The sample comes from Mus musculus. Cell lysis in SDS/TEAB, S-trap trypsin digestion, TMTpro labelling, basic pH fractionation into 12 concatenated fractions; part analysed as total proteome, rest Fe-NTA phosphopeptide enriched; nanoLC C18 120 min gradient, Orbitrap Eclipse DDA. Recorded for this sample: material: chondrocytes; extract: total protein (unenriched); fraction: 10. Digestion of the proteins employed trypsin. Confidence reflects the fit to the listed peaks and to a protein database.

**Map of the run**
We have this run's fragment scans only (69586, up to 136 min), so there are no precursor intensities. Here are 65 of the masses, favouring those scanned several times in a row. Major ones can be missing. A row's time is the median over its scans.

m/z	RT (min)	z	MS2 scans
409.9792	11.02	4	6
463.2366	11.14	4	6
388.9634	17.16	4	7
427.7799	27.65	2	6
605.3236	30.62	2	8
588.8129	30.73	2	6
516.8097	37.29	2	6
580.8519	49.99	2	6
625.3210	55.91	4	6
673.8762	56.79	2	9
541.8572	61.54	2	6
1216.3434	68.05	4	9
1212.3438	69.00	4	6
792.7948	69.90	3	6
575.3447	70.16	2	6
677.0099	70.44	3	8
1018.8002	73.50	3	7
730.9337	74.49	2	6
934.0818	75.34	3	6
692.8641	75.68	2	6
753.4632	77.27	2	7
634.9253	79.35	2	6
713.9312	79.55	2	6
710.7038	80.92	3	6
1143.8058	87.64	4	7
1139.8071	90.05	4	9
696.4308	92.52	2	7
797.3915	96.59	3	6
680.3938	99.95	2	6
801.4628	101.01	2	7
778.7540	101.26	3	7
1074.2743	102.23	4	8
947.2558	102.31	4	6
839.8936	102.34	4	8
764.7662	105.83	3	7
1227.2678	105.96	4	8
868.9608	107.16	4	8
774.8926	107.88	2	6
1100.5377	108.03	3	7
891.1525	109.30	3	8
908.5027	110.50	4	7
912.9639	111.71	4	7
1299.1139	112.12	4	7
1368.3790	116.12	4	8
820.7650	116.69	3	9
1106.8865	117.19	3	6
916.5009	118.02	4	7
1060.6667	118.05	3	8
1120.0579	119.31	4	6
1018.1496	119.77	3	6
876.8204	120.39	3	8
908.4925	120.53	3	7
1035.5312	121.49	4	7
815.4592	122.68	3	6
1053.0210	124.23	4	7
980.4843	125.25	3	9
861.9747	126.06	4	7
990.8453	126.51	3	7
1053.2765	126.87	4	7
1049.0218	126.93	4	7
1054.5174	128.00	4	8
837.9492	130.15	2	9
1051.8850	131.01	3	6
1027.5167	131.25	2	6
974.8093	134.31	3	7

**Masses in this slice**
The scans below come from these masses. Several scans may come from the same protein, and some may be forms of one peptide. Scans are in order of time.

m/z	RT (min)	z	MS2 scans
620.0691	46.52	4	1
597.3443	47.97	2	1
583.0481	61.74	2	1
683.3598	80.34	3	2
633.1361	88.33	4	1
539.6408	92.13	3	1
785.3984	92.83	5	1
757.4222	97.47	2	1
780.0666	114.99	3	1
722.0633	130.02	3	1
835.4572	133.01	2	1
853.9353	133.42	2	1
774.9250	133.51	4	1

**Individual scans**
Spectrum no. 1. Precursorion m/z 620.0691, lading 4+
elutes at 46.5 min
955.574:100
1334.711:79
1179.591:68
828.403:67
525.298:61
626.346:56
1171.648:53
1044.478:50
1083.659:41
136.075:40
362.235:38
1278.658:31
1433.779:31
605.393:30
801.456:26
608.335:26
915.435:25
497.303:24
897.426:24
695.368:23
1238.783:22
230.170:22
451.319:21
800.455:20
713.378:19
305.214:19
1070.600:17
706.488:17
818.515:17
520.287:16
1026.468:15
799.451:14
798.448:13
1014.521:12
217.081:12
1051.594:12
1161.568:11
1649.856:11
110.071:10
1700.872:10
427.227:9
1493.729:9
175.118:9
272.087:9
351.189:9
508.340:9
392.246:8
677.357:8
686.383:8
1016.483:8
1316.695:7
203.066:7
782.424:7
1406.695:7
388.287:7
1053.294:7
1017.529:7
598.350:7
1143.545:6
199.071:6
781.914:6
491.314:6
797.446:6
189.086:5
Candidates, best first:
1. [TMTpro]-GYTSDSEVYTDHGRPGK[TMTpro] - 99%
Source protein: Golgi-specific brefeldin A-resistance guanine nucleotide exchange factor 1 (Gbf1, Q6DFZ1)
Matched peaks:
y6	955.57
y9	1334.71
b5	828.40
b2	525.30
b3	626.35
y8	1171.65
b7	1044.48
imm Y	136.08
b1	362.24
y10	1433.78
y3	605.39
b3-H2O	608.34
b6	915.44
a2	497.30
b6-H2O	897.43
b4-H2O	695.37
y1	451.32
b4	713.38
tag ion	305.21
y7	1070.60
y5	818.52
b7-H2O	1026.47
internal SE	217.08
y12	1649.86
imm H	110.07
internal HGR	351.19
y2	508.34
a7	1016.48
y9-H2O	1316.70
internal SD	203.07
a3	598.35
b8	1143.55
internal SE-H2O	199.07
y11++	781.91
y2-NH3	491.31
internal TS	189.09

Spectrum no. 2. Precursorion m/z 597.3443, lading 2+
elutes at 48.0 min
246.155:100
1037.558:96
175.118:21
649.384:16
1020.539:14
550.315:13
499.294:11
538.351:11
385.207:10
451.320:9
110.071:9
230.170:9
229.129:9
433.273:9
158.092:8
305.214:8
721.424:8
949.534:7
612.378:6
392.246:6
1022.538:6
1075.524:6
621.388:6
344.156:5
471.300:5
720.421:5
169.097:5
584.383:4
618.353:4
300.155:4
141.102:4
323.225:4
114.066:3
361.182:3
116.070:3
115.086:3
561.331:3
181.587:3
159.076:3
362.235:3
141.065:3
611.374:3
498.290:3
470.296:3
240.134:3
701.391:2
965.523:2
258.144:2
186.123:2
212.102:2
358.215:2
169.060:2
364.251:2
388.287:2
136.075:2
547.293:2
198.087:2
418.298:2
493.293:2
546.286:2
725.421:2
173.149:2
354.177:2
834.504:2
Candidates, best first:
1. [TMTpro]-STGVALDAR - 99%
Source protein: Golgi-specific brefeldin A-resistance guanine nucleotide exchange factor 1 (Gbf1, Q6DFZ1)
Matched peaks:
y2	246.16
y1	175.12
b4	649.38
b3	550.32
y2-NH3	229.13
y1-NH3	158.09
tag ion	305.21
b1	392.25
a4	621.39
y3-NH3	344.16
b5	720.42
internal ALD	300.16
y3	361.18
internal TGV-H2O	240.13
y7	701.39
internal TGV	258.14
a1	364.25
b2	493.29

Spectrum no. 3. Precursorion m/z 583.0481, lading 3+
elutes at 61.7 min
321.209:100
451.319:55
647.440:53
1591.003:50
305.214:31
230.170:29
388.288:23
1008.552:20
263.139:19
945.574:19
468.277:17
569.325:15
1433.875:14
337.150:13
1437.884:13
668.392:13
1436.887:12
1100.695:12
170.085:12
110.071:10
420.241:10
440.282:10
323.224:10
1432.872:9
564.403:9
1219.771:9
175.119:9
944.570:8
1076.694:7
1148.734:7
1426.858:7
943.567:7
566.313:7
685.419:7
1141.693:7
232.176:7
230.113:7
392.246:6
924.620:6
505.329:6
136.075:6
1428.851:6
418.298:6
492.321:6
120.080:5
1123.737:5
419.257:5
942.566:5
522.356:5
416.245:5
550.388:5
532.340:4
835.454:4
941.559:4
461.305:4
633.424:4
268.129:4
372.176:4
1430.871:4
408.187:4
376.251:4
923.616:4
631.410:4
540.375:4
Candidates, best first:
1. [TMTpro]-YTVK[TMTpro]PVK[TMTpro] - 99%
Source protein: Large ribosomal subunit protein uL2m (Mrpl2, Q9D773)
Matched peaks:
y1	451.32
y3	647.44
tag ion	305.21
b1	468.28
b2	569.33
b3	668.39
b4	1100.70
a1	440.28
imm Y	136.08
y2	550.39
internal TVK[TMTpro]	633.42
y4++	540.38

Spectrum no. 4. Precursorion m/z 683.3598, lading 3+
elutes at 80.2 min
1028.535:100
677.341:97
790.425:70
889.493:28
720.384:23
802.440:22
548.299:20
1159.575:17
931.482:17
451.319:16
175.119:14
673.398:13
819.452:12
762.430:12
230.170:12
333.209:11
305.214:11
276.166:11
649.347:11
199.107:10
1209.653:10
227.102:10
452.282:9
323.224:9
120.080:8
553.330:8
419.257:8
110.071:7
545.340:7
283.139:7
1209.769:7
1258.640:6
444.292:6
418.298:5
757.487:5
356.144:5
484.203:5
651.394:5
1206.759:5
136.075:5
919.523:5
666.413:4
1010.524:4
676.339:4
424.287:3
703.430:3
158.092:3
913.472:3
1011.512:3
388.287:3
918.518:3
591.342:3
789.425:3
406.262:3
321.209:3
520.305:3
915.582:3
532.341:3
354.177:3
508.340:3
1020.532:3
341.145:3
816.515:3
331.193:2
Candidates, best first:
1. [TMTpro]-NEEIVMPEEQTGLVR - 99%
Source protein: Golgi-specific brefeldin A-resistance guanine nucleotide exchange factor 1 (Gbf1, Q6DFZ1)
Matched peaks:
y9	1028.54
b3	677.34
b4	790.43
b5	889.49
y7	802.44
b2	548.30
y10	1159.58
y8	931.48
y1	175.12
y6	673.40
a4	762.43
tag ion	305.21
a3	649.35
internal PE-CO	199.11
internal PE	227.10
b1	419.26
y5	545.34
y11	1258.64
y4	444.29
internal PEE	356.14
internal PEEQ	484.20
y9-H2O	1010.52
y1-NH3	158.09
y8-H2O	913.47
y9-NH3	1011.51
a2	520.31
b6	1020.53

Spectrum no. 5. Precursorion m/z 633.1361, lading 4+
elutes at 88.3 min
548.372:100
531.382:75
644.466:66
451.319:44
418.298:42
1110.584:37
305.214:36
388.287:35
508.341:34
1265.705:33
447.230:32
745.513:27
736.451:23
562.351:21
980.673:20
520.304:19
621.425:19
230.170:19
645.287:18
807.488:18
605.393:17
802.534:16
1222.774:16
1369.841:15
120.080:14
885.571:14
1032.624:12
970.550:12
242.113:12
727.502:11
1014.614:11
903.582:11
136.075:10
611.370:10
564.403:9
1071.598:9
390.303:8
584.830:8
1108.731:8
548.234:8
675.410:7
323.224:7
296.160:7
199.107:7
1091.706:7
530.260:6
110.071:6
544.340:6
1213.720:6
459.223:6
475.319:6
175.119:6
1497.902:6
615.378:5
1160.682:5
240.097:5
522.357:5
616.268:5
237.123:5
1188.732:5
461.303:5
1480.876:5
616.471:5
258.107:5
Candidates, best first:
1. [TMTpro]-LLITGTEQFNQK[TMTpro]PK[TMTpro] - 99%
Source protein: Golgi-specific brefeldin A-resistance guanine nucleotide exchange factor 1 (Gbf1, Q6DFZ1)
Matched peaks:
y2	548.37
b2	531.38
b3	644.47
y1	451.32
b1	418.30
tag ion	305.21
b4	745.51
y3	980.67
b5	802.53
y5	1222.77
y6	1369.84
imm F	120.08
b6-H2O	885.57
b7	1032.62
b4-H2O	727.50
b7-H2O	1014.61
b6	903.58
a1	390.30
y4	1108.73
internal NQK[TMTpro]	675.41
y4-NH3	1091.71
y7	1497.90
b8	1160.68
internal EQ-H2O	240.10
y7-NH3	1480.88
a3	616.47
internal EQ	258.11

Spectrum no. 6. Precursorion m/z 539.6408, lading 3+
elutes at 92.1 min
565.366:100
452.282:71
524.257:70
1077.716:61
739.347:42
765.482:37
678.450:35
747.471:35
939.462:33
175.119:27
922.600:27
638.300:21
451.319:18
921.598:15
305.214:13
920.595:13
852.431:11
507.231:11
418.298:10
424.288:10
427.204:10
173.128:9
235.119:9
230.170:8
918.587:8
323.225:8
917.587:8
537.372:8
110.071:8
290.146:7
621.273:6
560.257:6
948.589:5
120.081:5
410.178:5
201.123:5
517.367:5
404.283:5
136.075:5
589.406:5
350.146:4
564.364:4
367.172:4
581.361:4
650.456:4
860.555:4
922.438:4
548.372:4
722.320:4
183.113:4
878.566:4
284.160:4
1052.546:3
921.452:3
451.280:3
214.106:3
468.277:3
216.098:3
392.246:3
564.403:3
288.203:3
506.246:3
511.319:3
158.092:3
Candidates, best first:
1. [TMTpro]-FLISLTNPHDR - 99%
Source protein: Golgi-specific brefeldin A-resistance guanine nucleotide exchange factor 1 (Gbf1, Q6DFZ1)
Matched peaks:
b2	565.37
b1	452.28
y4	524.26
y6	739.35
b4	765.48
b3	678.45
b4-H2O	747.47
y8	939.46
y1	175.12
y5	638.30
tag ion	305.21
y7	852.43
y4-NH3	507.23
a1	424.29
y3	427.20
internal IS-CO	173.13
internal PH	235.12
a2	537.37
imm H	110.07
y2	290.15
y5-NH3	621.27
imm F	120.08
y3-NH3	410.18
internal IS	201.12
internal PHD	350.15
a3	650.46
b5-H2O	860.56
y8-NH3	922.44
y6-NH3	722.32
internal IS-H2O	183.11
b5	878.57
y9	1052.55
y8-H2O	921.45
y3++	214.11
internal TN	216.10
y4-H2O	506.25
y1-NH3	158.09

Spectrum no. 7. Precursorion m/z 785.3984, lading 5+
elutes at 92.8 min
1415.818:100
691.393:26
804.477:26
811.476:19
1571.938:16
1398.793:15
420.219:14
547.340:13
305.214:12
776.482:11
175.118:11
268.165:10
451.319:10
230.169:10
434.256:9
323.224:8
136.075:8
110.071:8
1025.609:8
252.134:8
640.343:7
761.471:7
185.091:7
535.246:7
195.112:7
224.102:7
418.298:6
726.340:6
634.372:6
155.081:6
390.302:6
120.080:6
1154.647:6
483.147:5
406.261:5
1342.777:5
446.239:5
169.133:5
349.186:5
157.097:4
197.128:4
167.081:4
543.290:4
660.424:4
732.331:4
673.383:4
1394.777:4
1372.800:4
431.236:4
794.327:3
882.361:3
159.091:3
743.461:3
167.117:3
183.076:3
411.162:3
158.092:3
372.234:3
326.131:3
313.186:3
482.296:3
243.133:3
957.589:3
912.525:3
Candidates, best first:
1. [TMTpro]-ELSGLPSGPSVGSGPPPPPPGPPPPPISTSSGSDDSASR - 90%
Source protein: Adenylyl cyclase-associated protein 1 (Cap1, P40124)
Matched peaks:
b4	691.39
b5	804.48
y4	420.22
b2	547.34
tag ion	305.21
a5	776.48
y1	175.12
internal GLP	268.17
b1	434.26
internal GPP	252.13
y5	535.25
b3	634.37
a1	406.26
internal PPPPG	446.24
internal GPPP	349.19
internal PPPPPG	543.29
y15++	732.33
b4-H2O	673.38
y8	794.33
y1-NH3	158.09

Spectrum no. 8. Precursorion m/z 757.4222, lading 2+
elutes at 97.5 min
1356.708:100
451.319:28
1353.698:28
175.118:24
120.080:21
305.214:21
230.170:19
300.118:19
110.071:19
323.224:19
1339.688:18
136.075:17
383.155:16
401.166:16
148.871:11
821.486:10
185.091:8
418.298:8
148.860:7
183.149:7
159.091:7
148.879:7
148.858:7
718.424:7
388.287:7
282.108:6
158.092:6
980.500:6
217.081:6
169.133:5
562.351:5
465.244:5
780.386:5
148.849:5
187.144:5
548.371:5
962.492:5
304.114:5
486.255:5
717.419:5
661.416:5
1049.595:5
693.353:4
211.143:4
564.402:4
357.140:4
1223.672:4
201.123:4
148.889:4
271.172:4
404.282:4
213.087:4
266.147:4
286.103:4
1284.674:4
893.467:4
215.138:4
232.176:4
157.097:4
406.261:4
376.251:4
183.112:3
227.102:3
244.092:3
Candidates, best first:
1. [TMTpro]-C[Carbamidomethyl]VESLSFIVR - 99%
Source protein: Golgi-specific brefeldin A-resistance guanine nucleotide exchange factor 1 (Gbf1, Q6DFZ1)
Matched peaks:
y1	175.12
imm F	120.08
tag ion	305.21
y7	821.49
y1-NH3	158.09
b6	980.50
b1	465.24
b4	780.39
b6-H2O	962.49
y9	1049.60
b3	693.35
b5	893.47

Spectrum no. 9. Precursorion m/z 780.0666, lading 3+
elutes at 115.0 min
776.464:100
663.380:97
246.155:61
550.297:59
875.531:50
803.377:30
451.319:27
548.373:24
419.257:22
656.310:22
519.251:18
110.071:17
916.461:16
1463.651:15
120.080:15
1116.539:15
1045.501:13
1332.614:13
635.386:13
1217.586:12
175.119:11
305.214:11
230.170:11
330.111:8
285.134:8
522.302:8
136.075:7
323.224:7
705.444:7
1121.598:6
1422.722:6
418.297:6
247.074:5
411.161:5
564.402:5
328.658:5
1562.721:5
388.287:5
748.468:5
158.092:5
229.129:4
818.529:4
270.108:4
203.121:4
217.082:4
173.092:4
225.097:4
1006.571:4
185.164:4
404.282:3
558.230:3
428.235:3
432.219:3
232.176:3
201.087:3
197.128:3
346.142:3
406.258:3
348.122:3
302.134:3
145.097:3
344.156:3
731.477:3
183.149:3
Candidates, best first:
1. [TMTpro]-NMLLVMDTAEIFHSADAR - 99%
Source protein: Golgi-specific brefeldin A-resistance guanine nucleotide exchange factor 1 (Gbf1, Q6DFZ1)
Matched peaks:
b4	776.46
b3	663.38
y2	246.16
b2	550.30
b5	875.53
y7	803.38
b1	419.26
y6	656.31
y5	519.25
imm H	110.07
y8	916.46
y13	1463.65
imm F	120.08
y10	1116.54
y9	1045.50
y12	1332.61
a3	635.39
y11	1217.59
y1	175.12
tag ion	305.21
internal MDT-H2O	330.11
internal FH	285.13
a2	522.30
b7	1121.60
b10	1422.72
internal MD	247.07
internal HSAD	411.16
y6++	328.66
y14	1562.72
a4	748.47
y1-NH3	158.09
y2-NH3	229.13
internal DT	217.08
internal TA	173.09
internal HS	225.10
b6	1006.57
y4	432.22
internal AE	201.09
internal VMD	346.14
internal MDT	348.12
internal TAE	302.13
internal TA-CO	145.10
y3-NH3	344.16

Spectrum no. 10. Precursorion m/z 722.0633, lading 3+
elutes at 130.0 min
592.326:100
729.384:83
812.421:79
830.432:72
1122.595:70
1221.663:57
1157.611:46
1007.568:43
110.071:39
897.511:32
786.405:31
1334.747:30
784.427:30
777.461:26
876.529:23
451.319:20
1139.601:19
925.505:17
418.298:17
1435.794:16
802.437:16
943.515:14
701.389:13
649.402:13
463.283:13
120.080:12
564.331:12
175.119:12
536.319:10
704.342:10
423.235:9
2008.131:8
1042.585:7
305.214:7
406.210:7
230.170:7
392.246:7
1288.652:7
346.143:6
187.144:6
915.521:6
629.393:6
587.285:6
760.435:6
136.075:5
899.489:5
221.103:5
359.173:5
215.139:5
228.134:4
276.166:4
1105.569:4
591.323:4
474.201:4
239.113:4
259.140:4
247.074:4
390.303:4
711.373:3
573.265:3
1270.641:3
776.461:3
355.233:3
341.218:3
Candidates, best first:
1. [TMTpro]-SAEHTLVDMVQLLFTR - 99%
Source protein: Golgi-specific brefeldin A-resistance guanine nucleotide exchange factor 1 (Gbf1, Q6DFZ1)
Matched peaks:
b3	592.33
b4	729.38
b5-H2O	812.42
b5	830.43
y9	1122.60
y10	1221.66
b8	1157.61
y8	1007.57
imm H	110.07
y11	1334.75
y6	777.46
y7	876.53
b8-H2O	1139.60
b6-H2O	925.51
y12	1435.79
a5	802.44
b6	943.52
a4	701.39
y5	649.40
b2	463.28
imm F	120.08
a3	564.33
y1	175.12
y4	536.32
y3	423.24
b7	1042.59
tag ion	305.21
y3-NH3	406.21
b1	392.25
b9	1288.65
internal VDM	346.14
internal TL-CO	187.14
a6	915.52
y6-NH3	760.44
internal HT-H2O	221.10
internal MVQ	359.17
internal TL	215.14
internal VQ	228.13
y2	276.17
y9-NH3	1105.57
internal DMVQ	474.20
internal HT	239.11
y2-NH3	259.14
internal DM	247.07
b4-H2O	711.37
b9-H2O	1270.64
internal QLL	355.23
internal VQL	341.22

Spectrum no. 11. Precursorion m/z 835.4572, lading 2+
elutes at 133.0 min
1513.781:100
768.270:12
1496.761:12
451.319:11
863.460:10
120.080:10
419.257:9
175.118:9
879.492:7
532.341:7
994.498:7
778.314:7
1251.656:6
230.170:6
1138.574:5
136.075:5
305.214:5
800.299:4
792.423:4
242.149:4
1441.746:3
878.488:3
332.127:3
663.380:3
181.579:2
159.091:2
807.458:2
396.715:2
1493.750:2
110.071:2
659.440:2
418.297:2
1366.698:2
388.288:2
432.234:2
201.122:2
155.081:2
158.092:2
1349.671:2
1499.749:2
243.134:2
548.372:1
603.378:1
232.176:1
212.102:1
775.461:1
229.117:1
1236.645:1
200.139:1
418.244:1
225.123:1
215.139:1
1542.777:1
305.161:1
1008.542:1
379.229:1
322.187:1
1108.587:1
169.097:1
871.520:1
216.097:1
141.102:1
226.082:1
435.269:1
Candidates, best first:
1. [TMTpro]-NIMEAMLQLFR - 99%
Source protein: Golgi-specific brefeldin A-resistance guanine nucleotide exchange factor 1 (Gbf1, Q6DFZ1)
Matched peaks:
b5	863.46
imm F	120.08
b1	419.26
y1	175.12
b2	532.34
b6	994.50
y10	1251.66
y9	1138.57
tag ion	305.21
b4	792.42
y7	878.49
internal MEA	332.13
b3	663.38
y6	807.46
y1-NH3	158.09
y3-NH3	418.24
y2-NH3	305.16
y2	322.19
y3	435.27

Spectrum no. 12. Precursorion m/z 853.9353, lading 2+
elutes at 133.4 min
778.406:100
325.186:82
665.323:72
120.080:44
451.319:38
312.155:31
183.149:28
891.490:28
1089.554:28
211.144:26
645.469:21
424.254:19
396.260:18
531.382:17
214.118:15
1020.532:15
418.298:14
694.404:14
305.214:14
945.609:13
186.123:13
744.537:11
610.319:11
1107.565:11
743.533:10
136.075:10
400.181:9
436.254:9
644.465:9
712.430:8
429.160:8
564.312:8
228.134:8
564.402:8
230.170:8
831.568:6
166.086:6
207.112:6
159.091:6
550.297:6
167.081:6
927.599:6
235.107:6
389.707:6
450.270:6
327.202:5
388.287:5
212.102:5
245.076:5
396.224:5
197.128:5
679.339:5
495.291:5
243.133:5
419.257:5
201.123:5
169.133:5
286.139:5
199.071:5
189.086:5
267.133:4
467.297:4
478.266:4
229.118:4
Candidates, best first:
1. [TMTpro]-NMDLLESFVSTF - 99%
Source protein: Golgi-specific brefeldin A-resistance guanine nucleotide exchange factor 1 (Gbf1, Q6DFZ1)
Matched peaks:
b4	778.41
b3	665.32
imm F	120.08
b5	891.49
b7-H2O	1089.55
b6	1020.53
tag ion	305.21
b7	1107.57
y1	166.09
b2	550.30
b1	419.26
y2	267.13

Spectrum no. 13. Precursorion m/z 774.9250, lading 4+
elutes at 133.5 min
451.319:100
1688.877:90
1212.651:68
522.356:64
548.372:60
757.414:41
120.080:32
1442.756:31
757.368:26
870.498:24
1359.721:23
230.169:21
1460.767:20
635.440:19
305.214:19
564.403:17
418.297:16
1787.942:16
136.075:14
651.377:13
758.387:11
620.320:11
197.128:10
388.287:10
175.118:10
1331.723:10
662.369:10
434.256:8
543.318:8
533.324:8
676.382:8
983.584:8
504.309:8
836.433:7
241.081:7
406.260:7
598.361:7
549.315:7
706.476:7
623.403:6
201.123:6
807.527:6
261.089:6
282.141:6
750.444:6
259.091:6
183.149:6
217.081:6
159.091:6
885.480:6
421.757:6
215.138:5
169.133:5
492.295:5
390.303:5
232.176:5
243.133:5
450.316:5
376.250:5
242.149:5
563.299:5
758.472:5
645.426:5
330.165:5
Candidates, best first:
1. [TMTpro]-THVDILNDFTLDVMEELTALAK[TMTpro] - 99%
Source protein: Uridine 5'-monophosphate synthase (Umps, P13439)
Matched peaks:
y1	451.32
b12	1688.88
b8	1212.65
y2	522.36
b4	757.41
imm F	120.08
b10-H2O	1442.76
b5	870.50
b9	1359.72
b10	1460.77
y3	635.44
tag ion	305.21
b13	1787.94
internal TL-H2O	197.13
a9	1331.72
b2	543.32
b6	983.58
b12-NH3++	836.43
internal EE-H2O	241.08
b1	406.26
b7++	549.32
y4	706.48
y5	807.53
internal ME	261.09
internal EE	259.09
internal TL	215.14
b6++	492.30
internal EL	243.13
internal TLD	330.17

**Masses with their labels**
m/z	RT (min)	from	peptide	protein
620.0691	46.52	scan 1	[TMTpro]-GYTSDSEVYTDHGRPGK[TMTpro]	Gbf1
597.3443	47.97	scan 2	[TMTpro]-STGVALDAR	Gbf1
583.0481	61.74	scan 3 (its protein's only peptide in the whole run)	[TMTpro]-YTVK[TMTpro]PVK[TMTpro]	Mrpl2 (rests on one peptide)
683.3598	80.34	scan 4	[TMTpro]-NEEIVMPEEQTGLVR	Gbf1
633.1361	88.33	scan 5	[TMTpro]-LLITGTEQFNQK[TMTpro]PK[TMTpro]	Gbf1
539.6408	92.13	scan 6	[TMTpro]-FLISLTNPHDR	Gbf1
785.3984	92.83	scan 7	[TMTpro]-ELSGLPSGPSVGSGPPPPPPGPPPPPISTSSGSDDSASR	Cap1
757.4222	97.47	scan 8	[TMTpro]-C[Carbamidomethyl]VESLSFIVR	Gbf1
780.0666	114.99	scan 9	[TMTpro]-NMLLVMDTAEIFHSADAR	Gbf1
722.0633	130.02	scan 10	[TMTpro]-SAEHTLVDMVQLLFTR	Gbf1
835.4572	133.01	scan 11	[TMTpro]-NIMEAMLQLFR	Gbf1
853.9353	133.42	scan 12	[TMTpro]-NMDLLESFVSTF	Gbf1
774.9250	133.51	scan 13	[TMTpro]-THVDILNDFTLDVMEELTALAK[TMTpro]	Umps

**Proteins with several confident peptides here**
- Scans 1, 2, 4, 5, 6, 8, 9, 10, 11 and 12: 10 peptides of Golgi-specific brefeldin A-resistance guanine nucleotide exchange factor 1 (Gbf1, Q6DFZ1). These scans cover residues 180-195, 410-420, 634-642, 702-715, 760-771, 881-895, 1029-1039, 1315-1331, 1394-1403 and 1675-1692 of its 1861 residues.